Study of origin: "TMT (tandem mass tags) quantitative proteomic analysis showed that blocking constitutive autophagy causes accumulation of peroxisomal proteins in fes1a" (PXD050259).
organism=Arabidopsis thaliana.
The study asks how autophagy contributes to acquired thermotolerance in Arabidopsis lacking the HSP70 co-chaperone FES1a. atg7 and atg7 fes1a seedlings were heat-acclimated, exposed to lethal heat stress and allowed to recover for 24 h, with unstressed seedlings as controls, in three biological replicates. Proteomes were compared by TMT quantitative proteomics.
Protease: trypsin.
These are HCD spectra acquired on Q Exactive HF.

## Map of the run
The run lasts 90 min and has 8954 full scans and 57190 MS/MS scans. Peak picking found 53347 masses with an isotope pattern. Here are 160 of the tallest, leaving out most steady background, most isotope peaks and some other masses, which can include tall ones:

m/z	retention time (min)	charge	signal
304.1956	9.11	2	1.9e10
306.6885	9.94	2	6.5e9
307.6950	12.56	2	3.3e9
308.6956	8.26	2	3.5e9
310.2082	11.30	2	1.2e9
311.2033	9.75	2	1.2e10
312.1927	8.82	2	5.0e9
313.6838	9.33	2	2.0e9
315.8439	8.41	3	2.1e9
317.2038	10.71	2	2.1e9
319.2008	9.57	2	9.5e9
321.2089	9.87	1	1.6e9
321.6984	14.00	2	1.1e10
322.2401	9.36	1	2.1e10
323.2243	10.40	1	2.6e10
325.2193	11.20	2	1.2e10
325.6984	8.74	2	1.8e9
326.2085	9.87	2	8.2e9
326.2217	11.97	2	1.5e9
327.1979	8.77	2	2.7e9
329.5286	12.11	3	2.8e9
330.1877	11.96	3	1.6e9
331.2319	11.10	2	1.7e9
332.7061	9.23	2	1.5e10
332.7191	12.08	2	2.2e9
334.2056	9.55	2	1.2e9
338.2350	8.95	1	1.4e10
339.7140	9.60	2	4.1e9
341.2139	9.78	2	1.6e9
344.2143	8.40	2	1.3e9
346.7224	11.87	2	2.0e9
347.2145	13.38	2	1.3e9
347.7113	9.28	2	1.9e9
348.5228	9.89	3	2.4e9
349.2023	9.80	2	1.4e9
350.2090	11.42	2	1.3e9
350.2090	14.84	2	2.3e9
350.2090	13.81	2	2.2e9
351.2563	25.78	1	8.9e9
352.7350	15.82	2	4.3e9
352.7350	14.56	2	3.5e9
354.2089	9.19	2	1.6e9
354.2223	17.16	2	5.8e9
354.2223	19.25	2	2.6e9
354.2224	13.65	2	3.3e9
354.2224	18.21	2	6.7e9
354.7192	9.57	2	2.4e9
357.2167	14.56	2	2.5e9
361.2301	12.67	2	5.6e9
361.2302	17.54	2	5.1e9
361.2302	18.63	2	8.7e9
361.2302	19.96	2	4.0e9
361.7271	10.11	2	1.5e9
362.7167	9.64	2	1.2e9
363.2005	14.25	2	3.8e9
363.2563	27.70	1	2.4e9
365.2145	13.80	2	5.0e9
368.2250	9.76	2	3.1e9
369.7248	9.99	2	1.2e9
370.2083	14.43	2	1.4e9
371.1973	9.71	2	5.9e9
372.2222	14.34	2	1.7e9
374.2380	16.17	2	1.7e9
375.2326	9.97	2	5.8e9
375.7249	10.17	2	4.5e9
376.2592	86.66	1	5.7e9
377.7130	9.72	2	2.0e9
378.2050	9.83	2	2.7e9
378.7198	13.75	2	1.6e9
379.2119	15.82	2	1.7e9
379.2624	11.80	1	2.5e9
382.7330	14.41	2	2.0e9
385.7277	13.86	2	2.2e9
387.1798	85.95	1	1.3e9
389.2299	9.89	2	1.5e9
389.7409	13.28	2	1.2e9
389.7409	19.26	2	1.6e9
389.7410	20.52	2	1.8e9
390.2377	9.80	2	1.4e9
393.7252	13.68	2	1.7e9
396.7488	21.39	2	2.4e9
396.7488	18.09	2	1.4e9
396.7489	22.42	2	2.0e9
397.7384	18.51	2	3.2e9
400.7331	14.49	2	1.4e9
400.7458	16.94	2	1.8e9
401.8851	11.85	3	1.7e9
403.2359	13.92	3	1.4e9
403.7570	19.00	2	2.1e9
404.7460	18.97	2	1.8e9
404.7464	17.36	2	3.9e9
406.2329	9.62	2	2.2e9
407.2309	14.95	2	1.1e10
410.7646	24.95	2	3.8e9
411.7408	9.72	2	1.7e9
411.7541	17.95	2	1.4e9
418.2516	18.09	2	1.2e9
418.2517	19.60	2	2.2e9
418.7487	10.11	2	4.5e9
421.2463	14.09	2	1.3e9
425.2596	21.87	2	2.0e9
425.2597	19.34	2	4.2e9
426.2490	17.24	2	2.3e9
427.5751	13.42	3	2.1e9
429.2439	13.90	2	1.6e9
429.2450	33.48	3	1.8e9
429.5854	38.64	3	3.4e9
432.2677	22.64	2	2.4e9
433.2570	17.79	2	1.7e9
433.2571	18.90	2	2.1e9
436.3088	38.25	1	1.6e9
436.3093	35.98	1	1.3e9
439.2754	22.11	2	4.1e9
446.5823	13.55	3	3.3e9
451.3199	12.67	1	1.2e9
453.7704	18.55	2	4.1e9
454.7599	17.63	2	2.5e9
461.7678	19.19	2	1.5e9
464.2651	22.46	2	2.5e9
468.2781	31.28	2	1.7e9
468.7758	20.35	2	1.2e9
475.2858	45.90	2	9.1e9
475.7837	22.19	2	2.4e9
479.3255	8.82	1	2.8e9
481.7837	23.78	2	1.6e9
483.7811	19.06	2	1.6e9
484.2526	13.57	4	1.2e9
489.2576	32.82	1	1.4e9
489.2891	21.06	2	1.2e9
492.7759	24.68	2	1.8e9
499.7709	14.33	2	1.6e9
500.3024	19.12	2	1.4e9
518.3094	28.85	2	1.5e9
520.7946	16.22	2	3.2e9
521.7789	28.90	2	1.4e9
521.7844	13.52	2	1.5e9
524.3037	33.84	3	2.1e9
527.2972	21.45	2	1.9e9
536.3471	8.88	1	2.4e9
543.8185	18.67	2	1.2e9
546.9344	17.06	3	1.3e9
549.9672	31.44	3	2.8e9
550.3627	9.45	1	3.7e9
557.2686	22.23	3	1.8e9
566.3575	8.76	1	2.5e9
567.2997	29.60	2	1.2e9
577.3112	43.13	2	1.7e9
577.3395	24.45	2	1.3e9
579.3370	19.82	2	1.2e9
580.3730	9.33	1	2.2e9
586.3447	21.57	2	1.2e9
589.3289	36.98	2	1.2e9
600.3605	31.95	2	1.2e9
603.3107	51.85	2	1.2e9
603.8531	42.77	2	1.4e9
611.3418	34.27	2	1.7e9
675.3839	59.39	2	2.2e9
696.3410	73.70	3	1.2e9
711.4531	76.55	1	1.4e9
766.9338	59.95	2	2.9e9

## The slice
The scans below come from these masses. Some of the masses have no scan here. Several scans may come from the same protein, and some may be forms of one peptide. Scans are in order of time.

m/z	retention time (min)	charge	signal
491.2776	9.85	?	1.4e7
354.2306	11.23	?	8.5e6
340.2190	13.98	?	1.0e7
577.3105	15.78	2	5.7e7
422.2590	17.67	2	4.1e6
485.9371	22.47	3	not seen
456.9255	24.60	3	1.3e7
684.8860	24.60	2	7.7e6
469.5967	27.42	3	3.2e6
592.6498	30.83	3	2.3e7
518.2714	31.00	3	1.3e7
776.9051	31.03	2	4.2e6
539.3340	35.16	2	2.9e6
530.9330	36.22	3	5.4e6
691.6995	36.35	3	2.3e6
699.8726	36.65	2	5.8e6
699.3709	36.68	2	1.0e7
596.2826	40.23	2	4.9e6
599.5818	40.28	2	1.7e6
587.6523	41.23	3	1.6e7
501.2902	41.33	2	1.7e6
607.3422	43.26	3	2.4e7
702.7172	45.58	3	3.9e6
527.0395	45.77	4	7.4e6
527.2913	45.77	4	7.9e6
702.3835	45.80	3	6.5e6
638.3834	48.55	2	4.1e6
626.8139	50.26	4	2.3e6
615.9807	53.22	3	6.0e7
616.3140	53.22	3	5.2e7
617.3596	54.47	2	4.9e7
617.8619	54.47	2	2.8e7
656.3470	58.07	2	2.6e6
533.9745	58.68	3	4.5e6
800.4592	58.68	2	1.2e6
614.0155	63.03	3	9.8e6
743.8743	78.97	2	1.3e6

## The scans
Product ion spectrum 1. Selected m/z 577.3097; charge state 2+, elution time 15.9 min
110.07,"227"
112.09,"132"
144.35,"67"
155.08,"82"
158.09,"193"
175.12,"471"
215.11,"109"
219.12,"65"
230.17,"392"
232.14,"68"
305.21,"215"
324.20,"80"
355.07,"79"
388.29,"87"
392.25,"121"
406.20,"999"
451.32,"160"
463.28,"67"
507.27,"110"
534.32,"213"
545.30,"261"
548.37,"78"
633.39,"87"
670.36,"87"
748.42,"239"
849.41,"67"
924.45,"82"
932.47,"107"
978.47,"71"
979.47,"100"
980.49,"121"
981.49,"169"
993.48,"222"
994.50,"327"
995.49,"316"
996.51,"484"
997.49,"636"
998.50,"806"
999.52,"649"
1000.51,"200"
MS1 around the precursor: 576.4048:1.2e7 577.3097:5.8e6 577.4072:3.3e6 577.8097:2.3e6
Peak labels:
m/z 175.12: y1 +R
m/z 232.14: y2 +G
m/z 406.20: y4 +SS
m/z 392.25: b1 +(tmtpro)-S
m/z 463.28: b2 +A
m/z 534.32: b3 +A
m/z 633.39: b4 +V
m/z 748.42: b5 +D
m/z 158.09: y1-NH3
m/z 215.11: y2-NH3
m/z 112.09: immonium R-NH3
m/z 305.21: intact tag
Matches:
- (tmtpro)-SAAVDSSGR - high, 99%
Source protein: phosphoglucomutase (alpha-D-glucose-1,6-bisphosphate-dependent) (At5g17530, A0A1P8BGI7)

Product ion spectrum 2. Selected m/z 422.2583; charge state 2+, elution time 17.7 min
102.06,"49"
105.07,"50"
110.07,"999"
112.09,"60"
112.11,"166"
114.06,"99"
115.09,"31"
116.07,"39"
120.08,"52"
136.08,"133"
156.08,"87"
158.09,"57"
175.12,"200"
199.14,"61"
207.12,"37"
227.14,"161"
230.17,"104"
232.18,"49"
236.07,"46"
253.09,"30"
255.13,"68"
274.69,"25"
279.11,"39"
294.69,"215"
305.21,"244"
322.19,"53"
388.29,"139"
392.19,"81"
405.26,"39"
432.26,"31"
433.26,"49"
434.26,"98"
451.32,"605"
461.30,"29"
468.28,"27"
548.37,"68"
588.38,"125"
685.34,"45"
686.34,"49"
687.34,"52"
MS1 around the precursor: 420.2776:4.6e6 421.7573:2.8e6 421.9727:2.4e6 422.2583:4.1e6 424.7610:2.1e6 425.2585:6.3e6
Peak labels: nothing assigned
Matches: no peptide assigned

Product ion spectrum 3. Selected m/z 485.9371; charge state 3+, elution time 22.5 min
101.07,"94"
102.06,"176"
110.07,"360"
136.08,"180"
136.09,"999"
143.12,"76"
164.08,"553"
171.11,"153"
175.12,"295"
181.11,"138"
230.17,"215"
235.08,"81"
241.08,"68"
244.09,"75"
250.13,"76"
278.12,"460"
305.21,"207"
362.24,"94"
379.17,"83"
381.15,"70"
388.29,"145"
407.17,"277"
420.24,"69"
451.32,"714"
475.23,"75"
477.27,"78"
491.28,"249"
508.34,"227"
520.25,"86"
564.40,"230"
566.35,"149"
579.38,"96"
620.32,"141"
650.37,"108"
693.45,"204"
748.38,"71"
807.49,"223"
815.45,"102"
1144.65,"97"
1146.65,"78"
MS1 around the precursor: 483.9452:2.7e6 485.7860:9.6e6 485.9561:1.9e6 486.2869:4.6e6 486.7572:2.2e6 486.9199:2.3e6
Peak labels:
m/z 451.32: y1 +K(tmtpro)
m/z 508.34: y2 +G
m/z 579.38: y3 +A
m/z 362.24: b1 +(tmtpro)-G
m/z 491.28: b2 +E
m/z 620.32: b3 +E
m/z 748.38: b4 +Q
m/z 101.07: immonium Q
m/z 102.06: immonium E
m/z 305.21: intact tag
Matches:
- (tmtpro)-GEEQEAGK(tmtpro) - high, 98%
Source protein: Glutathione S-transferase U19 (GSTU19, Q9ZRW8) (or a close relative)

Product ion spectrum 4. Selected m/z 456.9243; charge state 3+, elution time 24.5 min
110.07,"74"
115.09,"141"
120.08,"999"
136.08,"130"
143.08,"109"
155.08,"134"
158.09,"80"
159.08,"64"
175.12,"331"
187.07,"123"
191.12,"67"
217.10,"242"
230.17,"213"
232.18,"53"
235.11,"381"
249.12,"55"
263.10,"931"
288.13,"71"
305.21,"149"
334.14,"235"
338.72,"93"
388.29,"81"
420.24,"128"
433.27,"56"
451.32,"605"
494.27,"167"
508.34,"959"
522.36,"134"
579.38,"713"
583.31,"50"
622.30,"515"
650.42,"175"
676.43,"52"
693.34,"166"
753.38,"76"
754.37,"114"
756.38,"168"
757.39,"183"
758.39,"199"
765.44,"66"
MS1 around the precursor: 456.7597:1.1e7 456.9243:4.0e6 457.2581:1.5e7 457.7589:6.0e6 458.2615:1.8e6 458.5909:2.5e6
Peak labels:
m/z 451.32: y1 +K(tmtpro)
m/z 522.36: y2 +A
m/z 579.38: y3 +G
m/z 676.43: y4 +P
m/z 338.72: y4(2+)
m/z 420.24: b1 +(tmtpro)-D
m/z 622.30: b3 +SD
m/z 693.34: b4 +A
m/z 305.21: intact tag
Matches:
- (tmtpro)-DSDAPGAK(tmtpro) - high, 99%
Source protein: AT5g54940/MBG8_21 (MBG8.21, Q9FFT6)

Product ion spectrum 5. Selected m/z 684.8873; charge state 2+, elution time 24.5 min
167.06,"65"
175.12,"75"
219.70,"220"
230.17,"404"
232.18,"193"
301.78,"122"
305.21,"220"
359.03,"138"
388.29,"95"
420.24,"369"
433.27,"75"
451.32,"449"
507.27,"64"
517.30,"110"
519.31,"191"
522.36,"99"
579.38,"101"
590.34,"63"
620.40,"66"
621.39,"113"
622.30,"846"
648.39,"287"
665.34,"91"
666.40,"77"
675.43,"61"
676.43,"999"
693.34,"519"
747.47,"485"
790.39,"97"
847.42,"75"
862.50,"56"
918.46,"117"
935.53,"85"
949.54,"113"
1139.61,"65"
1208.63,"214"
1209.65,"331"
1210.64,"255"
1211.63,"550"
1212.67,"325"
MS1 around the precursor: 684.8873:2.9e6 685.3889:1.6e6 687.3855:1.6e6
Same neutral mass as scan 4, at another charge and at about the same time. Recurring here: that scan's b1, b3, b4, y1, y2, y3 and y4.
Peak labels:
m/z 451.32: y1 +K(tmtpro)
m/z 522.36: y2 +A
m/z 579.38: y3 +G
m/z 676.43: y4 +P
m/z 747.47: y5 +A
m/z 862.50: y6 +D
m/z 949.54: y7 +S
m/z 420.24: b1 +(tmtpro)-D
m/z 507.27: b2 +S
m/z 622.30: b3 +D
m/z 693.34: b4 +A
m/z 790.39: b5 +P
m/z 847.42: b6 +G
m/z 918.46: b7 +A
m/z 665.34: a4
m/z 305.21: intact tag
Matches:
- (tmtpro)-DSDAPGAK(tmtpro) - high, 99%
Source protein: AT5g54940/MBG8_21 (MBG8.21, Q9FFT6)

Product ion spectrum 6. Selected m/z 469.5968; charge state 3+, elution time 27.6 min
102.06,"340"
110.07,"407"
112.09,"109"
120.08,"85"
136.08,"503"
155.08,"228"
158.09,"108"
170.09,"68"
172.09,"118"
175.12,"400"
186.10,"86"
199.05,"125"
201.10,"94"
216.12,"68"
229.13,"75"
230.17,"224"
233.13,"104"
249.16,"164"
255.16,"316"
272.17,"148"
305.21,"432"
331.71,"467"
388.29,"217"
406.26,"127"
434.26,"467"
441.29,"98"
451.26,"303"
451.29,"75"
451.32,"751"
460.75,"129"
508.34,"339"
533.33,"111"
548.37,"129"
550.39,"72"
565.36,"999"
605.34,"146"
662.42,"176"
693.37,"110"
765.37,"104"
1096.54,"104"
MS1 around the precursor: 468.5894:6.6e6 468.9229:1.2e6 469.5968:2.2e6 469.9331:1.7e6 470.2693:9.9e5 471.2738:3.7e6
Peak labels: nothing assigned
Matches: no peptide assigned

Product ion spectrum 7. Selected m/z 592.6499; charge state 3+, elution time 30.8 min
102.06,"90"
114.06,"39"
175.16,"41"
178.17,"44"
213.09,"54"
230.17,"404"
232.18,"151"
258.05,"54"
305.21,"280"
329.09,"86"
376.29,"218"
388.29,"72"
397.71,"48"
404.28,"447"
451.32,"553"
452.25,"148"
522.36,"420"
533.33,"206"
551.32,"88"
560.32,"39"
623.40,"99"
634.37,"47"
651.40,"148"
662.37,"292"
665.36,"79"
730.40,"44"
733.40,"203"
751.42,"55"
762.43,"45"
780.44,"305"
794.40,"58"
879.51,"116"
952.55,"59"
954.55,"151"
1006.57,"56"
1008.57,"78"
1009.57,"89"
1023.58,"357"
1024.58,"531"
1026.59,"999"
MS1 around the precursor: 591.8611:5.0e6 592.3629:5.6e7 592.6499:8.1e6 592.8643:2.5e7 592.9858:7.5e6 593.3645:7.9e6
Peak labels:
m/z 451.32: y1 +K(tmtpro)
m/z 522.36: y2 +A
m/z 623.40: y3 +T
m/z 452.25: b1 +(tmtpro)-M(ox)
m/z 551.32: b2 +V
m/z 665.36: b3 +N
m/z 794.40: b4 +E
m/z 730.40: b4-CH4SO
m/z 102.06: immonium E
m/z 305.21: intact tag
Matches:
- (tmtpro)-M(ox)VNEETETAK(tmtpro) - high, 99%
Source protein: Magnesium-chelatase subunit ChlD, chloroplastic (CHLD, Q9SJE1)

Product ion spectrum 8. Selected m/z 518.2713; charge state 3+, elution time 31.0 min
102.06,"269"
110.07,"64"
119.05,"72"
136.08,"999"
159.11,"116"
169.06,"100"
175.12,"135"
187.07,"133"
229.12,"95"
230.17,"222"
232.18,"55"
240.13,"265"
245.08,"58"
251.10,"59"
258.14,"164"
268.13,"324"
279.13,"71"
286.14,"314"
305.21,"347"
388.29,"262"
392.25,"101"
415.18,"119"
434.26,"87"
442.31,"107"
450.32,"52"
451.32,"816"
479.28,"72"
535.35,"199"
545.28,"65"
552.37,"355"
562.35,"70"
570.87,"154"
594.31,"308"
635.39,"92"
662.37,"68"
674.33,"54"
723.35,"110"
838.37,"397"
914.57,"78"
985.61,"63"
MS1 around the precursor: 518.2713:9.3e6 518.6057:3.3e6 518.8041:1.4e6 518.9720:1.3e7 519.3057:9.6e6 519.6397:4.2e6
Peak labels:
m/z 451.32: y1 +K(tmtpro)
m/z 552.37: y2 +T
m/z 392.25: b1 +(tmtpro)-S
m/z 479.28: b2 +S
m/z 594.31: b3 +D
m/z 723.35: b4 +E
m/z 838.37: b5 +D
m/z 245.08: int. DE
m/z 102.06: immonium E
m/z 136.08: immonium Y
m/z 305.21: intact tag
Matches:
- (tmtpro)-SSDEDYTK(tmtpro) - high, 99%
Source protein: UDP-glycosyltransferase 75C1 (UGT75C1, Q0WW21)

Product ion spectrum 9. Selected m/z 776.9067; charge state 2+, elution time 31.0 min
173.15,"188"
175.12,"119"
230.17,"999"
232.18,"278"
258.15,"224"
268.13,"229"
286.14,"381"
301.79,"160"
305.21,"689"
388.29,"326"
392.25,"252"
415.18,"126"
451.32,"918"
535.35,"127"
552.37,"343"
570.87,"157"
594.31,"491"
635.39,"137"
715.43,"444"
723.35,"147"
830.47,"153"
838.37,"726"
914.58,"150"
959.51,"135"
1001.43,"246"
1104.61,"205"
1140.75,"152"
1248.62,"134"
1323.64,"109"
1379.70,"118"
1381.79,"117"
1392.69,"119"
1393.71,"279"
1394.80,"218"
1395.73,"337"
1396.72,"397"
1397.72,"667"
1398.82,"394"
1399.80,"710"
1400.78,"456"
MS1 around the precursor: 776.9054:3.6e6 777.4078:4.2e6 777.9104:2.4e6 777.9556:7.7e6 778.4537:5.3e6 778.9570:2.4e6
Same neutral mass as scan 8, at another charge and at about the same time. Shared peaks include scan 8's b1, b3, b4, b5, y1 and y2.
Peak labels:
m/z 451.32: y1 +K(tmtpro)
m/z 552.37: y2 +T
m/z 715.43: y3 +Y
m/z 830.47: y4 +D
m/z 959.51: y5 +E
m/z 392.25: b1 +(tmtpro)-S
m/z 594.31: b3 +SD
m/z 723.35: b4 +E
m/z 838.37: b5 +D
m/z 1001.43: b6 +Y
m/z 535.35: y2-NH3
m/z 305.21: intact tag
Matches:
- (tmtpro)-SSDEDYTK(tmtpro) - high, 99%
Source protein: UDP-glycosyltransferase 75C1 (UGT75C1, Q0WW21)

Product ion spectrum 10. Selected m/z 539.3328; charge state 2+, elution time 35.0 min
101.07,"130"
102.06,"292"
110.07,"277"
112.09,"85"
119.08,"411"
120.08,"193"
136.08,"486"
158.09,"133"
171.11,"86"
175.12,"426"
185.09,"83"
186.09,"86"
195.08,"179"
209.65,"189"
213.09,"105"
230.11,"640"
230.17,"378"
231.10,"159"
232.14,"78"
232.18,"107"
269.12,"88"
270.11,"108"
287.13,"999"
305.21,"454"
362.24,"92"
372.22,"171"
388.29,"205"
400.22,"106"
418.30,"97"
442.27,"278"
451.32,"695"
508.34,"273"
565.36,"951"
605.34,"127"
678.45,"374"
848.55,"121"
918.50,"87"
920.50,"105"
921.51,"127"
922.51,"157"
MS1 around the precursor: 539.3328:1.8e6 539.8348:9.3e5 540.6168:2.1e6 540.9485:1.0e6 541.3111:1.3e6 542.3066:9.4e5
Peak labels:
m/z 451.32: y1 +K(tmtpro)
m/z 508.34: y2 +G
m/z 565.36: y3 +G
m/z 678.45: y4 +I
m/z 848.55: y6 +GL
m/z 230.11: b2 +TQ
m/z 287.13: b3 +G
m/z 400.22: b4 +L
m/z 213.09: b2-NH3
m/z 269.12: b3-H2O
m/z 270.11: b3-NH3
m/z 372.22: a4
m/z 158.09: int. QG-CO
m/z 171.11: int. GL
m/z 186.09: int. QG
m/z 101.07: immonium Q
m/z 305.21: intact tag
Matches:
- TQGLIGGK(tmtpro) - high, 99%
Source protein: Succinate-semialdehyde dehydrogenase, mitochondrial (ALDH5F1, Q9SAK4)

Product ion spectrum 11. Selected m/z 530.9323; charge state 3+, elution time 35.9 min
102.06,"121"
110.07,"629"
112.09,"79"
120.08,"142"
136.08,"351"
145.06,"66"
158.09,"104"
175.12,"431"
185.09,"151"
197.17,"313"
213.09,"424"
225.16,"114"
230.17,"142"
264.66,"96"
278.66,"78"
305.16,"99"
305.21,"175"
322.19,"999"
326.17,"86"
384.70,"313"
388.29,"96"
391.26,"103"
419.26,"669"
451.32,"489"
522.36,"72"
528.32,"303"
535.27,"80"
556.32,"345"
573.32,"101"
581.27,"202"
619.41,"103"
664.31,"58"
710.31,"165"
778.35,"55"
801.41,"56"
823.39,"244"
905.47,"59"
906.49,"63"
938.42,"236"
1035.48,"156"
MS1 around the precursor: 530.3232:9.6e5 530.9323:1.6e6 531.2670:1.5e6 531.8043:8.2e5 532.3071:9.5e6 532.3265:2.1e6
Peak labels:
m/z 175.12: y1 +R
m/z 322.19: y2 +F
m/z 581.27: y5 +GSD
m/z 710.31: y6 +E
m/z 823.39: y7 +L
m/z 938.42: y8 +D
m/z 1035.48: y9 +P
m/z 419.26: b1 +(tmtpro)-N
m/z 556.32: b2 +H
m/z 278.66: b2(2+)
m/z 384.70: b4(2+) +PD
m/z 158.09: y1-NH3
m/z 305.16: y2-NH3
m/z 391.26: a1
m/z 528.32: a2
m/z 145.06: int. GS
m/z 185.09: int. PD-CO
m/z 213.09: int. PD
m/z 326.17: int. PDL
m/z 102.06: immonium E
m/z 110.07: immonium H
m/z 112.09: immonium R-NH3
m/z 120.08: immonium F
m/z 305.21: intact tag
Matches:
- (tmtpro)-NHPDLEGSDFR - high, 99%
Source protein: phosphoglucomutase (alpha-D-glucose-1,6-bisphosphate-dependent) (At5g17530, A0A1P8BGI7)

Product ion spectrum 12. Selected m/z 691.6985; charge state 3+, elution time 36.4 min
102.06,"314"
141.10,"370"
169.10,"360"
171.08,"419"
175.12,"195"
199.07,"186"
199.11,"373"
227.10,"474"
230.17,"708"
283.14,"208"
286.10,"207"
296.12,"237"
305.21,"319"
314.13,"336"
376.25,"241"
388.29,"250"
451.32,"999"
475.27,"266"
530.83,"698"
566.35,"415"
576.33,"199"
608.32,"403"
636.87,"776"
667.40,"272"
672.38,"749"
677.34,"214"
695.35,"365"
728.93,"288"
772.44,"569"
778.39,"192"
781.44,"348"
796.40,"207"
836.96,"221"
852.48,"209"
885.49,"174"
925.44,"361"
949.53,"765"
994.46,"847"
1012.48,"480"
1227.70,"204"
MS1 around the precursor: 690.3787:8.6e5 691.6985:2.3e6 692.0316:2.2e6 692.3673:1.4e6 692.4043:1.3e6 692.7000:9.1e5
Peak labels:
m/z 451.32: y1 +K(tmtpro)
m/z 530.83: y7(2+)
m/z 636.87: y9(2+) +PD
m/z 672.38: y10(2+) +A
m/z 728.93: y11(2+) +I
m/z 772.44: y12(2+) +S
m/z 836.96: y13(2+) +E
m/z 885.49: y14(2+) +P
m/z 171.08: b2-H2O
m/z 286.10: b3-H2O
m/z 296.12: int. TDP-H2O
m/z 314.13: int. TDP
m/z 102.06: immonium E
m/z 305.21: intact tag
Matches:
- STDPESIAPDAPRPTSK(tmtpro) - high, 99%
Source protein: Magnesium-chelatase subunit ChlD, chloroplastic (CHLD, Q9SJE1)

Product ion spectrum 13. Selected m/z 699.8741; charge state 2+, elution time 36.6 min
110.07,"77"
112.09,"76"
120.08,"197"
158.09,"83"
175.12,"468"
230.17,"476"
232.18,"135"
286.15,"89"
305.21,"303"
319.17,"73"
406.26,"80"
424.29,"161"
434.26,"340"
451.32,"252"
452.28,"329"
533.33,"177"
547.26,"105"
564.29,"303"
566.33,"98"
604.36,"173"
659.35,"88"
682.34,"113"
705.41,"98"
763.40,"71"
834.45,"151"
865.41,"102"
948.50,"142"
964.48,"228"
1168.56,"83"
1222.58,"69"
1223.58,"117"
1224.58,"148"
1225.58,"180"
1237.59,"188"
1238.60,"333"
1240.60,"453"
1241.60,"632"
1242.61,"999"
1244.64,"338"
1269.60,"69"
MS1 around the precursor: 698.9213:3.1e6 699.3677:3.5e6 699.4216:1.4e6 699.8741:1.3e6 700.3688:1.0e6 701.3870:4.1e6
Peak labels:
m/z 175.12: y1 +R
m/z 564.29: y4 +NFQ
m/z 865.41: y7 +ATE
m/z 964.48: y8 +V
m/z 434.26: b1 +(tmtpro)-E
m/z 533.33: b2 +V
m/z 604.36: b3 +A
m/z 705.41: b4 +T
m/z 834.45: b5 +E
m/z 948.50: b6 +N
m/z 158.09: y1-NH3
m/z 286.15: y2-NH3
m/z 547.26: y4-NH3
m/z 406.26: a1
m/z 112.09: immonium R-NH3
m/z 120.08: immonium F
m/z 305.21: intact tag
Matches:
- (tmtpro)-EVATENFQR selected as M+1 - high, 99%
Source protein: Chaperone protein dnaJ 13 (ATJ13, Q39079)

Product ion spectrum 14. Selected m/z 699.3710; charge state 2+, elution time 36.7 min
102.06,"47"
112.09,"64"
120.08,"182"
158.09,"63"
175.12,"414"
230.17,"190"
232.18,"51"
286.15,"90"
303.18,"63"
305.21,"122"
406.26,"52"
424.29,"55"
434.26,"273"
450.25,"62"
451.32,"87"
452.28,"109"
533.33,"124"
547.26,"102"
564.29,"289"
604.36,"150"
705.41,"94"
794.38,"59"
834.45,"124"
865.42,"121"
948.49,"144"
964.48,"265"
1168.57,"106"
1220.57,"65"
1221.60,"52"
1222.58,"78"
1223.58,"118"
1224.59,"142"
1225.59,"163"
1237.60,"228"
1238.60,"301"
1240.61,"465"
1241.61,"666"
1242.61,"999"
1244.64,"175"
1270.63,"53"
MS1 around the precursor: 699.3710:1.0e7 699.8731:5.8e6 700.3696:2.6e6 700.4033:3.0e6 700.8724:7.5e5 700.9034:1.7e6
Peak labels:
m/z 175.12: y1 +R
m/z 303.18: y2 +Q
m/z 450.25: y3 +F
m/z 564.29: y4 +N
m/z 794.38: y6 +TE
m/z 865.42: y7 +A
m/z 964.48: y8 +V
m/z 434.26: b1 +(tmtpro)-E
m/z 533.33: b2 +V
m/z 604.36: b3 +A
m/z 705.41: b4 +T
m/z 834.45: b5 +E
m/z 948.49: b6 +N
m/z 158.09: y1-NH3
m/z 286.15: y2-NH3
m/z 547.26: y4-NH3
m/z 406.26: a1
m/z 102.06: immonium E
m/z 112.09: immonium R-NH3
m/z 120.08: immonium F
m/z 305.21: intact tag
Matches:
- (tmtpro)-EVATENFQR - high, 99%
Source protein: Chaperone protein dnaJ 13 (ATJ13, Q39079)

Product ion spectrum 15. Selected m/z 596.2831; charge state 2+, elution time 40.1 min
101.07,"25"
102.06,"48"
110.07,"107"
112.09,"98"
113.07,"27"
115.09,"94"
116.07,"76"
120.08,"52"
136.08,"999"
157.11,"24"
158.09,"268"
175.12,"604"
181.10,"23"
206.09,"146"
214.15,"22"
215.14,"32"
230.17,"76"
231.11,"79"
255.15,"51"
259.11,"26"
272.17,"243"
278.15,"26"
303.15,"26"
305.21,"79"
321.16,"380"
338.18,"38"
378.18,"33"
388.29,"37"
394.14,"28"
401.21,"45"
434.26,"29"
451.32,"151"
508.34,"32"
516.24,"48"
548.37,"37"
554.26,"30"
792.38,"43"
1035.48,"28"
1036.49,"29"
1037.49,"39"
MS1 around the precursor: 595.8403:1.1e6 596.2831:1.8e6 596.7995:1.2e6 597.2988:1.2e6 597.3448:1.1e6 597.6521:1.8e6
Peak labels: nothing assigned
Matches: no reliable match

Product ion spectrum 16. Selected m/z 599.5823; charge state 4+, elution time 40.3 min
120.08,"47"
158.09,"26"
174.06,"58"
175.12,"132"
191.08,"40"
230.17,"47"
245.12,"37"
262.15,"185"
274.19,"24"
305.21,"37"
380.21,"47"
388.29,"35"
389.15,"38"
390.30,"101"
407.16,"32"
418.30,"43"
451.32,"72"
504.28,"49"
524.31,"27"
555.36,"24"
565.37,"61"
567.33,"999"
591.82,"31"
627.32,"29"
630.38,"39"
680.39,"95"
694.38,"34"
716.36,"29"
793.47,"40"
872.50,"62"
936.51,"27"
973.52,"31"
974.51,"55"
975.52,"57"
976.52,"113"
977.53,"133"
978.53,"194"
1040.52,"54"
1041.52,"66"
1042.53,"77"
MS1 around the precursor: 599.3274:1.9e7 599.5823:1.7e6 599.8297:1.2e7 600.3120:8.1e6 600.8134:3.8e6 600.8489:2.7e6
Peak labels:
m/z 175.12: y1 +R
m/z 380.21: y6(2+)
m/z 973.52: y8 +VD
m/z 976.52: b13(2+)
m/z 158.09: y1-NH3
m/z 305.21: intact tag
Matches:
- (tmtpro)-VK(tmtpro)VGEEGDVDGEEIRR - medium, 75%
Source protein: UDP-glycosyltransferase 75C1 (UGT75C1, Q0WW21), if the peptide is right

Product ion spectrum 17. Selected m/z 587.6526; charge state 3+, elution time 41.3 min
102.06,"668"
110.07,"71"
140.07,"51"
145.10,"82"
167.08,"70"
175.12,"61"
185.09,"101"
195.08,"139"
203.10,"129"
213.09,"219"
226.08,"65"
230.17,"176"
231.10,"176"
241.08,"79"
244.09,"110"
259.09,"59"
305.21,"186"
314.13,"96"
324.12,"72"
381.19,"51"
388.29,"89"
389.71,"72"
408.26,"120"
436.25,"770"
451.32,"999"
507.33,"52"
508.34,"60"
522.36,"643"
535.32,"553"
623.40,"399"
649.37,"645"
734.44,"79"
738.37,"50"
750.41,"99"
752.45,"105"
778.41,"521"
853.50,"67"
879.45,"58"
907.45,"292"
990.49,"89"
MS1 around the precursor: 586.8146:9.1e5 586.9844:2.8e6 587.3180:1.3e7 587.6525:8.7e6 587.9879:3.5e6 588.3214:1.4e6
Peak labels:
m/z 451.32: y1 +K(tmtpro)
m/z 522.36: y2 +A
m/z 623.40: y3 +T
m/z 752.45: y4 +E
m/z 853.50: y5 +T
m/z 436.25: b1 +(tmtpro)-M
m/z 535.32: b2 +V
m/z 649.37: b3 +N
m/z 778.41: b4 +E
m/z 907.45: b5 +E
m/z 734.44: y4-H2O
m/z 990.49: b6-H2O
m/z 408.26: a1
m/z 507.33: a2
m/z 750.41: a4
m/z 879.45: a5
m/z 203.10: int. ET-CO
m/z 213.09: int. ET-H2O
m/z 226.08: int. NE-H2O
m/z 231.10: int. ET
m/z 241.08: int. EE-H2O
m/z 244.09: int. NE
m/z 259.09: int. EE
m/z 102.06: immonium E
m/z 305.21: intact tag
Matches:
- (tmtpro)-MVNEETETAK(tmtpro) selected as M+1 - high, 99%
Source protein: Magnesium-chelatase subunit ChlD, chloroplastic (CHLD, Q9SJE1)

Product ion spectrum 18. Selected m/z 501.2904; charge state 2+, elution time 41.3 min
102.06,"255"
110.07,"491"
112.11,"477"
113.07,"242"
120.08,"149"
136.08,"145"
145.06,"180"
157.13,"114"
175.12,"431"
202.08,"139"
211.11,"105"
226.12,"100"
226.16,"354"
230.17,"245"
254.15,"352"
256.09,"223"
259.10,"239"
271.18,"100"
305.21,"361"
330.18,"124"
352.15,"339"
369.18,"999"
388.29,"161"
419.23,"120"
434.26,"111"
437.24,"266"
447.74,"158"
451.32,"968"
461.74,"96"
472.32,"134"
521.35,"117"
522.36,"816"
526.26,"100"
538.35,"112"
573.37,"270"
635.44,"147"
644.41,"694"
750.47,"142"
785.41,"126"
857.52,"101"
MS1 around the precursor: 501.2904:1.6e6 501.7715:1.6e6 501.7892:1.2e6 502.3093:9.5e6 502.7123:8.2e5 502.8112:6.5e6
Peak labels:
m/z 175.12: y1 +R
m/z 472.32: y4 +AIL
m/z 573.37: y5 +T
m/z 644.41: y6 +A
m/z 857.52: y9 +GGV
m/z 145.06: b2 +SG
m/z 202.08: b3 +G
m/z 259.10: b4 +G
m/z 271.18: y2-NH3
Matches:
- SGGGVATAILR - high, 99%
Source protein: Chaperone protein dnaJ 13 (ATJ13, Q39079)

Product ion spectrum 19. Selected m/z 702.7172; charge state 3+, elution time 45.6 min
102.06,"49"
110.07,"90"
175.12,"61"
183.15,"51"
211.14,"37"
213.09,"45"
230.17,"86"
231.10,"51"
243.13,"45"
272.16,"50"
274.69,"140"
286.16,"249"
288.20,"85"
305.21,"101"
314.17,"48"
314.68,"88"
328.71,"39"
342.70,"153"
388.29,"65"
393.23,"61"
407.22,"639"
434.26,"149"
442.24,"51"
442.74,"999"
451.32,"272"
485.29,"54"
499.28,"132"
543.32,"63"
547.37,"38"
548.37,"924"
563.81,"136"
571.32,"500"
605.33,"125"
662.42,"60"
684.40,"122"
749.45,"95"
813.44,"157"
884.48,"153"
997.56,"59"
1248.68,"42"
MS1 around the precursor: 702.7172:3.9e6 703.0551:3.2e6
Peak labels:
m/z 451.32: y1 +K(tmtpro)
m/z 548.37: y2 +P
m/z 274.69: y2(2+)
m/z 662.42: y3 +N
m/z 749.45: y4 +S
m/z 434.26: b1 +(tmtpro)-E
m/z 571.32: b2 +H
m/z 286.16: b2(2+)
m/z 684.40: b3 +I
m/z 342.70: b3(2+)
m/z 813.44: b4 +E
m/z 407.22: b4(2+)
m/z 884.48: b5 +A
m/z 442.74: b5(2+)
m/z 997.56: b6 +L
m/z 499.28: b6(2+)
m/z 563.81: b7(2+) +E
m/z 605.33: b8-H2O(2+)
m/z 543.32: a2
m/z 213.09: int. ET-H2O
m/z 231.10: int. ET
m/z 243.13: int. IE
m/z 314.17: int. IEA
m/z 102.06: immonium E
m/z 110.07: immonium H
m/z 305.21: intact tag
Matches:
- (tmtpro)-EHIEALETESNPK(tmtpro) selected as M+1 - high, 99%
Source protein: UDP-glycosyltransferase 75C1 (UGT75C1, Q0WW21)

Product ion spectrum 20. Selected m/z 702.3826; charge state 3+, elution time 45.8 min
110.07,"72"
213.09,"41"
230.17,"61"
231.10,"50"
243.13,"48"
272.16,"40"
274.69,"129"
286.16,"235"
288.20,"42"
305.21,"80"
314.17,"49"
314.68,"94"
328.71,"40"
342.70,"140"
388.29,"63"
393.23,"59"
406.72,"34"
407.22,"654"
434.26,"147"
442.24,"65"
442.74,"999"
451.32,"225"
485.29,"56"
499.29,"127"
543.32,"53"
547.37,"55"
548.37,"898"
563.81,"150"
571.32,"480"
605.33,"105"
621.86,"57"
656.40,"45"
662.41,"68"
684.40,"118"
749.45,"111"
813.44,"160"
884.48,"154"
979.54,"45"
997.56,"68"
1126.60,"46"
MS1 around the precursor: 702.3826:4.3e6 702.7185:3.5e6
Peak labels:
m/z 451.32: y1 +K(tmtpro)
m/z 548.37: y2 +P
m/z 274.69: y2(2+)
m/z 662.41: y3 +N
m/z 749.45: y4 +S
m/z 979.54: y6 +TE
m/z 434.26: b1 +(tmtpro)-E
m/z 571.32: b2 +H
m/z 286.16: b2(2+)
m/z 684.40: b3 +I
m/z 342.70: b3(2+)
m/z 813.44: b4 +E
m/z 407.22: b4(2+)
m/z 884.48: b5 +A
m/z 442.74: b5(2+)
m/z 997.56: b6 +L
m/z 499.29: b6(2+)
m/z 1126.60: b7 +E
m/z 563.81: b7(2+)
m/z 605.33: b8-H2O(2+)
m/z 543.32: a2
m/z 656.40: a3
m/z 213.09: int. ET-H2O
m/z 231.10: int. ET
m/z 243.13: int. IE
m/z 314.17: int. IEA
m/z 110.07: immonium H
m/z 305.21: intact tag
Matches:
- (tmtpro)-EHIEALETESNPK(tmtpro) - high, 99%
Source protein: UDP-glycosyltransferase 75C1 (UGT75C1, Q0WW21)

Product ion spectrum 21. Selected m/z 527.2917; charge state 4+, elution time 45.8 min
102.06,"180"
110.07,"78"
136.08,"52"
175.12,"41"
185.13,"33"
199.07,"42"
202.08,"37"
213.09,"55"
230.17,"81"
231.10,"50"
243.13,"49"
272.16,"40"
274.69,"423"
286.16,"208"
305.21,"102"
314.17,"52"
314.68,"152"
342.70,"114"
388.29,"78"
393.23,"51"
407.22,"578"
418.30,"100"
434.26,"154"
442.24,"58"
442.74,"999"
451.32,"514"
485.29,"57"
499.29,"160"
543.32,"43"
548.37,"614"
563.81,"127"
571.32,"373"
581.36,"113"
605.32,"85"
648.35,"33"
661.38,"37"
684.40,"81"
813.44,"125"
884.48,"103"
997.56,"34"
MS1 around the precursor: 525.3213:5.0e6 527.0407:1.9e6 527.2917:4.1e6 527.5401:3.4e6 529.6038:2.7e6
Peak labels:
m/z 451.32: y1 +K(tmtpro)
m/z 548.37: y2 +P
m/z 274.69: y2(2+)
m/z 434.26: b1 +(tmtpro)-E
m/z 571.32: b2 +H
m/z 286.16: b2(2+)
m/z 684.40: b3 +I
m/z 342.70: b3(2+)
m/z 813.44: b4 +E
m/z 407.22: b4(2+)
m/z 884.48: b5 +A
m/z 442.74: b5(2+)
m/z 997.56: b6 +L
m/z 499.29: b6(2+)
m/z 563.81: b7(2+) +E
m/z 605.32: b8-H2O(2+)
m/z 543.32: a2
m/z 185.13: int. AL
m/z 202.08: int. SN
m/z 213.09: int. ET-H2O
m/z 231.10: int. ET
m/z 243.13: int. IE
m/z 314.17: int. IEA
m/z 102.06: immonium E
m/z 110.07: immonium H
m/z 305.21: intact tag
Matches:
- (tmtpro)-EHIEALETESNPK(tmtpro) selected as M+1 - high, 98%
Source protein: UDP-glycosyltransferase 75C1 (UGT75C1, Q0WW21)

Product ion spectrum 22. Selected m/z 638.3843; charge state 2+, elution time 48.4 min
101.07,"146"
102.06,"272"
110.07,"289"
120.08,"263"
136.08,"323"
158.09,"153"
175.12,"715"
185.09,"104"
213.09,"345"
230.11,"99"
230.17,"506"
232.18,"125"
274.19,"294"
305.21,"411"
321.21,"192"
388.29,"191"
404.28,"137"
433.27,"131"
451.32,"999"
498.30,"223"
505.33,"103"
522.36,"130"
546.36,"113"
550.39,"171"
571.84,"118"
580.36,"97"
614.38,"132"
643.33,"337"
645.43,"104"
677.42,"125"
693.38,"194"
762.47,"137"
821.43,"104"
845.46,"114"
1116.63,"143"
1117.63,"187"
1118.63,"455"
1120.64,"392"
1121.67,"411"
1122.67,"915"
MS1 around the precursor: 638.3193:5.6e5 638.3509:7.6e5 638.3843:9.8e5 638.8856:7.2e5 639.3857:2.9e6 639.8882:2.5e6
Peak labels:
m/z 175.12: y1 +R
m/z 274.19: y2 +V
m/z 433.27: b1 +(tmtpro)-Q
m/z 546.36: b2 +I
m/z 645.43: b3 +V
m/z 158.09: y1-NH3
m/z 101.07: immonium Q
m/z 102.06: immonium E
m/z 305.21: intact tag
Matches:
- (tmtpro)-QIVVEEVR - fairly high, 90%
Source protein: Microfibril-associated protein-like (MPI7.7, Q9FKN6)

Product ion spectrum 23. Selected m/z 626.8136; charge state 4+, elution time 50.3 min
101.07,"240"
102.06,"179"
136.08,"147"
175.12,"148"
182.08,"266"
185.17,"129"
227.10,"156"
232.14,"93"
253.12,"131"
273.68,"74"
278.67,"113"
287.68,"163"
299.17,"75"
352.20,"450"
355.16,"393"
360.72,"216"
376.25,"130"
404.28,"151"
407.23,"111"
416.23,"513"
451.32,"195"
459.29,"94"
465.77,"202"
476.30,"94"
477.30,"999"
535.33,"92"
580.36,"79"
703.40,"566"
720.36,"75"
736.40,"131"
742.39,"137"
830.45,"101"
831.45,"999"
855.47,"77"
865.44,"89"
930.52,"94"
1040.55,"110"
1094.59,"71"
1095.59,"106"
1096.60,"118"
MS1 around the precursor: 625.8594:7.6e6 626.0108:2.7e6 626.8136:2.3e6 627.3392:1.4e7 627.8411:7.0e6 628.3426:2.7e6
Peak labels:
m/z 451.32: y1 +K(tmtpro)
m/z 580.36: y2 +E
m/z 720.36: y9(2+)
m/z 404.28: b1 +(tmtpro)-V
m/z 535.33: b2 +M
m/z 736.40: b5 +SGG
m/z 865.44: b6 +E
m/z 102.06: immonium E
Matches:
- (tmtpro)-VMSGGEEAEEMRENAEK(tmtpro) - fairly high, 90%
Source protein: UDP-glycosyltransferase 75C1 (UGT75C1, Q0WW21)

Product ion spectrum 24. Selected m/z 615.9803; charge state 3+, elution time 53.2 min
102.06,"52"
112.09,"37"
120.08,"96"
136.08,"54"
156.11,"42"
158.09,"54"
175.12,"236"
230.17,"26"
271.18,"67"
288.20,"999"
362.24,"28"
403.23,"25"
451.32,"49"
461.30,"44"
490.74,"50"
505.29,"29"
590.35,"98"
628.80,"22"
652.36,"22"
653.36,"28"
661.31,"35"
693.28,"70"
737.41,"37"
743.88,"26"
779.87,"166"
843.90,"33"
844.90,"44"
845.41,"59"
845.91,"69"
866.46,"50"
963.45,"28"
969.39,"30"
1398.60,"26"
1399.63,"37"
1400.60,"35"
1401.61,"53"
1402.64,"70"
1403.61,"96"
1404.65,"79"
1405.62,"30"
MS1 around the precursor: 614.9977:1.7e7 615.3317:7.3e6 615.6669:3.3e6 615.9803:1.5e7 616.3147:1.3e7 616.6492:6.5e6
Peak labels:
m/z 175.12: y1 +R
m/z 288.20: y2 +L
m/z 403.23: y3 +D
m/z 661.31: y5 +EE
m/z 490.74: y7(2+) +YR
m/z 628.80: y9(2+) +FE
m/z 362.24: b1 +(tmtpro)-G
m/z 461.30: b2 +V
m/z 590.35: b3 +E
m/z 737.41: b4 +F
m/z 866.46: b5 +E
m/z 779.87: b10(2+)
m/z 158.09: y1-NH3
m/z 271.18: y2-NH3
m/z 963.45: y7-NH3
m/z 102.06: immonium E
m/z 112.09: immonium R-NH3
m/z 120.08: immonium F
m/z 136.08: immonium Y
Matches:
- (tmtpro)-GVEFEYREEDLR - high, 99%
Source protein: Glutathione S-transferase U19 (GSTU19, Q9ZRW8)

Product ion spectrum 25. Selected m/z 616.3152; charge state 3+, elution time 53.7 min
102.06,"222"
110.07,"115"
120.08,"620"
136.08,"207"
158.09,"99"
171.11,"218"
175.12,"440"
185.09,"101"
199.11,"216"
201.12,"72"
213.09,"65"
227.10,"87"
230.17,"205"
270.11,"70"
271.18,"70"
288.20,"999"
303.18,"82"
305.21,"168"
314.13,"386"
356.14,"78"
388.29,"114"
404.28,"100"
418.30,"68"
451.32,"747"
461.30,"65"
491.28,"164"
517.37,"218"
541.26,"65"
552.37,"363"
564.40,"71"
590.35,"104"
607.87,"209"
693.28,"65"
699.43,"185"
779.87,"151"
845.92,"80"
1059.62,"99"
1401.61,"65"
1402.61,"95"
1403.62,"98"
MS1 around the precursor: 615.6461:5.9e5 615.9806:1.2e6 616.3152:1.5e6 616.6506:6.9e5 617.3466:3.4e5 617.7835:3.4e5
Peak labels:
m/z 175.12: y1 +R
m/z 288.20: y2 +L
m/z 461.30: b2 +(tmtpro)-GV
m/z 590.35: b3 +E
m/z 779.87: b10(2+)
m/z 158.09: y1-NH3
m/z 271.18: y2-NH3
m/z 102.06: immonium E
m/z 120.08: immonium F
m/z 136.08: immonium Y
m/z 305.21: intact tag
Matches:
- (tmtpro)-GVEFEYREEDLR selected as M+1 - medium, 70%
Source protein: Glutathione S-transferase U19 (GSTU19, Q9ZRW8), if the peptide is right

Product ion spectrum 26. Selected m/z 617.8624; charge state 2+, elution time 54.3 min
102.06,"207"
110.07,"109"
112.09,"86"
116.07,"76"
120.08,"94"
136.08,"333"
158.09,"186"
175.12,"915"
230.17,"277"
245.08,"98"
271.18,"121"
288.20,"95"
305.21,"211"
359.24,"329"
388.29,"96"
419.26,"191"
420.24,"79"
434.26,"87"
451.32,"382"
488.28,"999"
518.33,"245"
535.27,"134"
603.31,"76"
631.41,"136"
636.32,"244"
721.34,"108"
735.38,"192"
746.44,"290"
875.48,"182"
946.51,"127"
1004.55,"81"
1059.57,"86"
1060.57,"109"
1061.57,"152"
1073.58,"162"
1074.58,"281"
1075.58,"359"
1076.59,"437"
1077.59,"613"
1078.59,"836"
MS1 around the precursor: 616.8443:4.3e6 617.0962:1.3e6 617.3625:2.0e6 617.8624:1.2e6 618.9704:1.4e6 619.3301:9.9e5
Peak labels:
m/z 175.12: y1 +R
m/z 288.20: y2 +I
m/z 359.24: y3 +A
m/z 488.28: y4 +E
m/z 603.31: y5 +D
m/z 419.26: b1 +(tmtpro)-N
m/z 518.33: b2 +V
m/z 631.41: b3 +I
m/z 746.44: b4 +D
m/z 875.48: b5 +E
m/z 946.51: b6 +A
m/z 158.09: y1-NH3
m/z 271.18: y2-NH3
m/z 102.06: immonium E
m/z 112.09: immonium R-NH3
m/z 305.21: intact tag
Matches:
- (tmtpro)-NVIDEAIR selected as M+1 - high, 99%
Source protein: phosphoglucomutase (alpha-D-glucose-1,6-bisphosphate-dependent) (At5g17530, A0A1P8BGI7)

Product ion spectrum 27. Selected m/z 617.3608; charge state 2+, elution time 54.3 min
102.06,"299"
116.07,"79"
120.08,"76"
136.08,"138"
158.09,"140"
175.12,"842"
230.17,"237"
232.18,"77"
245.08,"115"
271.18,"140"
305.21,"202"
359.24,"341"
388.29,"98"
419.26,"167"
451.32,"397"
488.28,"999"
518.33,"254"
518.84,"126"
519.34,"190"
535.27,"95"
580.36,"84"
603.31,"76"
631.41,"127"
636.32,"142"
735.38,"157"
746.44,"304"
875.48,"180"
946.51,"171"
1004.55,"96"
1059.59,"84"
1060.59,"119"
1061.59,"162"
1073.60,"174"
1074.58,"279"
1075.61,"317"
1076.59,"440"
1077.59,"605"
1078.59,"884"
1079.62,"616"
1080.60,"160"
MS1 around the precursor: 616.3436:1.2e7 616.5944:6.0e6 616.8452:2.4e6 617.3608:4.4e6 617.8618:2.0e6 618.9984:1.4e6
Peak labels:
m/z 175.12: y1 +R
m/z 359.24: y3 +AI
m/z 488.28: y4 +E
m/z 603.31: y5 +D
m/z 419.26: b1 +(tmtpro)-N
m/z 518.33: b2 +V
m/z 631.41: b3 +I
m/z 746.44: b4 +D
m/z 875.48: b5 +E
m/z 946.51: b6 +A
m/z 1059.59: b7 +I
m/z 158.09: y1-NH3
m/z 271.18: y2-NH3
m/z 102.06: immonium E
m/z 305.21: intact tag
Matches:
- (tmtpro)-NVIDEAIR - high, 99%
Source protein: phosphoglucomutase (alpha-D-glucose-1,6-bisphosphate-dependent) (At5g17530, A0A1P8BGI7)

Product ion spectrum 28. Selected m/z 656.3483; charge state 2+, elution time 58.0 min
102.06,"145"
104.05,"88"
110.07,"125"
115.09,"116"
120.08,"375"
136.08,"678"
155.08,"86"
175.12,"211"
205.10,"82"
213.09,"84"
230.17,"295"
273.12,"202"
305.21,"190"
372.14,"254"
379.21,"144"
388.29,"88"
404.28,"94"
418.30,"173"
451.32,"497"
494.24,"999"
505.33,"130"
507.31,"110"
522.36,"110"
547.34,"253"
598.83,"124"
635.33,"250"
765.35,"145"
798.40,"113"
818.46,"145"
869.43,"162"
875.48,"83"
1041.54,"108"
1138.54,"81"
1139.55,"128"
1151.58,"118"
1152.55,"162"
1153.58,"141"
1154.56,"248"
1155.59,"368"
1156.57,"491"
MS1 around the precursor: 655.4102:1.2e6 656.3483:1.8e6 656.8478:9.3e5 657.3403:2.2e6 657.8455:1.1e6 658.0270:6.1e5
Peak labels:
m/z 494.24: y4
m/z 765.35: y7 +VGD
m/z 418.30: b1 +(tmtpro)-L
m/z 547.34: b2 +E
m/z 818.46: b5 +VGD
m/z 875.48: b6 +G
m/z 273.12: y2-NH3
m/z 102.06: immonium E
m/z 120.08: immonium F
m/z 305.21: intact tag
Matches:
- (tmtpro)-LEVGDGFRD - high, 98%
Source protein: Succinate-semialdehyde dehydrogenase, mitochondrial (ALDH5F1, Q9SAK4)

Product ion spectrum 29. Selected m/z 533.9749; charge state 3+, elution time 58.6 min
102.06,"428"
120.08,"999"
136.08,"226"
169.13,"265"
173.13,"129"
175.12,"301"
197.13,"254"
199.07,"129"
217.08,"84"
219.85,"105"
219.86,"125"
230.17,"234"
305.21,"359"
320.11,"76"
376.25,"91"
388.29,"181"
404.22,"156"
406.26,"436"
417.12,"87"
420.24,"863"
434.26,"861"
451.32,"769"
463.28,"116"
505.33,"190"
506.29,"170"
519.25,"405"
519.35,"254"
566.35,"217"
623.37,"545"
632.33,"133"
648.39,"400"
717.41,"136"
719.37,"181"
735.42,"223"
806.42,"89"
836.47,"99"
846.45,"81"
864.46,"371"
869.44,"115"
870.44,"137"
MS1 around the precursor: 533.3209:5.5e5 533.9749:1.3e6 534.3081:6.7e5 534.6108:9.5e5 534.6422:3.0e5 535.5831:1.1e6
Peak labels:
m/z 451.32: y1 +K(tmtpro)
m/z 566.35: y2 +D
m/z 623.37: y3 +G
m/z 406.26: b1 +(tmtpro)-T
m/z 519.35: b2 +L
m/z 648.39: b3 +E
m/z 735.42: b4 +S
m/z 864.46: b5 +E
m/z 717.41: b4-H2O
m/z 846.45: b5-H2O
m/z 836.47: a5
m/z 102.06: immonium E
m/z 305.21: intact tag
Matches:
- (tmtpro)-TLESELGDK(tmtpro) - high, 99%
Source protein: Glutathione S-transferase U19 (GSTU19, Q9ZRW8) (or a close relative)

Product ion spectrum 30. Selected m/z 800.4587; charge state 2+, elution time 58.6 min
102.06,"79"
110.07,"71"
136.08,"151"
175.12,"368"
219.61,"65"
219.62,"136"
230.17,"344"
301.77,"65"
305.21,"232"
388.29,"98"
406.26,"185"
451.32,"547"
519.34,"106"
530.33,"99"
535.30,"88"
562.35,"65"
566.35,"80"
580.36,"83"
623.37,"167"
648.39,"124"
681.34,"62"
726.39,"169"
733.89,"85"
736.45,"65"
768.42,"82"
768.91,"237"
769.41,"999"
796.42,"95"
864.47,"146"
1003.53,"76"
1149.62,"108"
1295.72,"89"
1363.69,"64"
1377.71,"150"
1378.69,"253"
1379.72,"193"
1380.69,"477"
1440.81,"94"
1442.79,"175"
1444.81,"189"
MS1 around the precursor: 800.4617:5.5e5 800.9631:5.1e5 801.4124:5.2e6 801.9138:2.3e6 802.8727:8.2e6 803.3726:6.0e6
Same neutral mass as scan 29, in a different charge state and at about the same time. Recurring here: that scan's b1, b2, b3, b5, y1, y2 and y3.
Peak labels:
m/z 451.32: y1 +K(tmtpro)
m/z 566.35: y2 +D
m/z 623.37: y3 +G
m/z 736.45: y4 +L
m/z 406.26: b1 +(tmtpro)-T
m/z 519.34: b2 +L
m/z 648.39: b3 +E
m/z 864.47: b5 +SE
m/z 102.06: immonium E
m/z 305.21: intact tag
Matches:
- (tmtpro)-TLESELGDK(tmtpro) - high, 99%
Source protein: Glutathione S-transferase U19 (GSTU19, Q9ZRW8) (or a close relative)

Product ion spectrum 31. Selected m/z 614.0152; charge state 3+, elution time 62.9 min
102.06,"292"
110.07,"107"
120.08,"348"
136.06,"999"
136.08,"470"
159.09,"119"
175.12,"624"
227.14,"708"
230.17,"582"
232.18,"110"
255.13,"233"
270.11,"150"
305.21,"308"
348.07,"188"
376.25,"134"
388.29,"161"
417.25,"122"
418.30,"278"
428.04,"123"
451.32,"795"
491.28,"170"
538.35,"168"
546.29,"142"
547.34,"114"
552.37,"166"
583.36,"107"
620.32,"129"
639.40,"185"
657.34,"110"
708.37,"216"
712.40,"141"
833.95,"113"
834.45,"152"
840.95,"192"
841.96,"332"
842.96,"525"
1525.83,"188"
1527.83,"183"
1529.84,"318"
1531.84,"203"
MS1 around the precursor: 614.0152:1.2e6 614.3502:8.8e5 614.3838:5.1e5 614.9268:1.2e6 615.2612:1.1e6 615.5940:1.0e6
Peak labels:
m/z 175.12: y1 +R
m/z 417.25: y3 +LE
m/z 546.29: y4 +E
m/z 376.25: b1 +(tmtpro)-A
m/z 491.28: b2 +D
m/z 620.32: b3 +E
m/z 583.36: b5(2+) +IK(tmtpro)
m/z 712.40: b7(2+) +EE
m/z 102.06: immonium E
m/z 305.21: intact tag
Matches:
- (tmtpro)-ADEIK(tmtpro)EELER - fairly high, 90%
Source protein: Chaperone protein dnaJ 13 (ATJ13, Q39079)

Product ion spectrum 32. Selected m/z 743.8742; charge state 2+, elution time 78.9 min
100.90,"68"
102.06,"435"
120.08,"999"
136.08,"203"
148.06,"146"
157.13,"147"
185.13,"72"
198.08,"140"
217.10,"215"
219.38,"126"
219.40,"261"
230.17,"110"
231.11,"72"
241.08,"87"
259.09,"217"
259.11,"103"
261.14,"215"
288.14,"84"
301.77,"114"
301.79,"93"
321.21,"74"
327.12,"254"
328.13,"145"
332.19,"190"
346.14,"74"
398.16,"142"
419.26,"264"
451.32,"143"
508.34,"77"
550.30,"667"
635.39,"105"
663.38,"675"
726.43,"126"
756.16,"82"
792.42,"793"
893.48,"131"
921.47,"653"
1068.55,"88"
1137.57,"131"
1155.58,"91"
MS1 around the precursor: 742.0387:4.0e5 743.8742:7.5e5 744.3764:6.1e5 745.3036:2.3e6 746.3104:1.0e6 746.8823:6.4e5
Peak labels:
m/z 148.06: y1 +E
m/z 261.14: y2 +I
m/z 419.26: b1 +(tmtpro)-N
m/z 550.30: b2 +M
m/z 663.38: b3 +I
m/z 792.42: b4 +E
m/z 921.47: b5 +E
m/z 635.39: a3
m/z 157.13: int. AI-CO
m/z 185.13: int. AI
m/z 241.08: int. EE-H2O
m/z 259.09: int. EE
m/z 102.06: immonium E
m/z 120.08: immonium F
Matches:
- (tmtpro)-NMIEEFSAIE - high, 99%
Source protein: Nicotianamine synthase 1 (NAS1, Q9FF79)

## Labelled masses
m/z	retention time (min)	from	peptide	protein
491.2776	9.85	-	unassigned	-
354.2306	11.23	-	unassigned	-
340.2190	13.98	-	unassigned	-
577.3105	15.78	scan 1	(tmtpro)-SAAVDSSGR	phosphoglucomutase (alpha-D-glucose-1,6-bisphosphate-dependent) (A0A1P8BGI7)
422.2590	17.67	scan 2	unassigned	-
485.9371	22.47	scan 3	(tmtpro)-GEEQEAGK(tmtpro)	GSTU19 (or a close relative)
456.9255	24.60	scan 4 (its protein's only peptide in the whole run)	(tmtpro)-DSDAPGAK(tmtpro)	MBG8.21 (rests on one peptide)
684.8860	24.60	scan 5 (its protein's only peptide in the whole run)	(tmtpro)-DSDAPGAK(tmtpro)	MBG8.21 (rests on one peptide)
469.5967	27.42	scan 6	unassigned	-
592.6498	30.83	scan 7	(tmtpro)-M(ox)VNEETETAK(tmtpro)	CHLD
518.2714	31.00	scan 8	(tmtpro)-SSDEDYTK(tmtpro)	UGT75C1
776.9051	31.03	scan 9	(tmtpro)-SSDEDYTK(tmtpro)	UGT75C1
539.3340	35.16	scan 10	TQGLIGGK(tmtpro)	ALDH5F1
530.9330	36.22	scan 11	(tmtpro)-NHPDLEGSDFR	phosphoglucomutase (alpha-D-glucose-1,6-bisphosphate-dependent) (A0A1P8BGI7)
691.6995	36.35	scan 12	STDPESIAPDAPRPTSK(tmtpro)	CHLD
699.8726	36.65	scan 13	(tmtpro)-EVATENFQR selected as M+1	ATJ13
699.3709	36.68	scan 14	(tmtpro)-EVATENFQR	ATJ13
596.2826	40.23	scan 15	unassigned	-
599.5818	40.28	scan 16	(tmtpro)-VK(tmtpro)VGEEGDVDGEEIRR (uncertain)	UGT75C1, if the peptide is right
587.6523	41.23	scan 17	(tmtpro)-MVNEETETAK(tmtpro) selected as M+1	CHLD
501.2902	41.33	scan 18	SGGGVATAILR	ATJ13
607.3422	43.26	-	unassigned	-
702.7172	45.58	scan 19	(tmtpro)-EHIEALETESNPK(tmtpro) selected as M+1	UGT75C1
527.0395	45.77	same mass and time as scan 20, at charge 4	(tmtpro)-EHIEALETESNPK(tmtpro)	UGT75C1
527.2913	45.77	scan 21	(tmtpro)-EHIEALETESNPK(tmtpro) selected as M+1	UGT75C1
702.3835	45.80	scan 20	(tmtpro)-EHIEALETESNPK(tmtpro)	UGT75C1
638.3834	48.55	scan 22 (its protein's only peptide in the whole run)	(tmtpro)-QIVVEEVR	MPI7.7 (rests on one peptide)
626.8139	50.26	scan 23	(tmtpro)-VMSGGEEAEEMRENAEK(tmtpro)	UGT75C1
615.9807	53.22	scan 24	(tmtpro)-GVEFEYREEDLR	GSTU19
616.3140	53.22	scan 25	(tmtpro)-GVEFEYREEDLR selected as M+1 (uncertain)	GSTU19, if the peptide is right
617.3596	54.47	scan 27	(tmtpro)-NVIDEAIR	phosphoglucomutase (alpha-D-glucose-1,6-bisphosphate-dependent) (A0A1P8BGI7)
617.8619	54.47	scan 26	(tmtpro)-NVIDEAIR selected as M+1	phosphoglucomutase (alpha-D-glucose-1,6-bisphosphate-dependent) (A0A1P8BGI7)
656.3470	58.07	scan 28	(tmtpro)-LEVGDGFRD	ALDH5F1
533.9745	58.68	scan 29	(tmtpro)-TLESELGDK(tmtpro)	GSTU19 (or a close relative)
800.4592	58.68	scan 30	(tmtpro)-TLESELGDK(tmtpro)	GSTU19 (or a close relative)
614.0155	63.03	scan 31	(tmtpro)-ADEIK(tmtpro)EELER	ATJ13
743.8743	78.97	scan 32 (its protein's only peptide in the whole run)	(tmtpro)-NMIEEFSAIE	NAS1 (rests on one peptide)

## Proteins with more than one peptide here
- Scans 1, 11, 26 and 27: 3 peptides of phosphoglucomutase (alpha-D-glucose-1,6-bisphosphate-dependent) (At5g17530, A0A1P8BGI7). These scans cover residues 365-373, 428-435 and 513-523 of its 638 residues.
- Scans 3, 24, 29 and 30: 3 peptides of Glutathione S-transferase U19 (GSTU19, Q9ZRW8). These scans cover residues 27-38, 118-125 and 134-142 of its 219 residues. 2 of the peptides could also come from a close relative. Scan 25 may belong here too.
- Scans 7, 12 and 17: 2 peptides of Magnesium-chelatase subunit ChlD, chloroplastic (CHLD, Q9SJE1). These scans cover residues 315-324 and 673-689 of its 760 residues.
- Scans 8, 9, 19, 20, 21 and 23: 3 peptides of UDP-glycosyltransferase 75C1 (UGT75C1, Q0WW21). These scans cover residues 200-212, 253-260 and 413-429 of its 456 residues. Scan 16 may belong here too.
- Scans 10 and 28: 2 peptides of Succinate-semialdehyde dehydrogenase, mitochondrial (ALDH5F1, Q9SAK4). These scans cover residues 53-60 and 358-366 of its 528 residues.
- Scans 13, 14, 18 and 31: 3 peptides of Chaperone protein dnaJ 13 (ATJ13, Q39079). These scans cover residues 54-62, 100-109 and 176-186 of its 538 residues.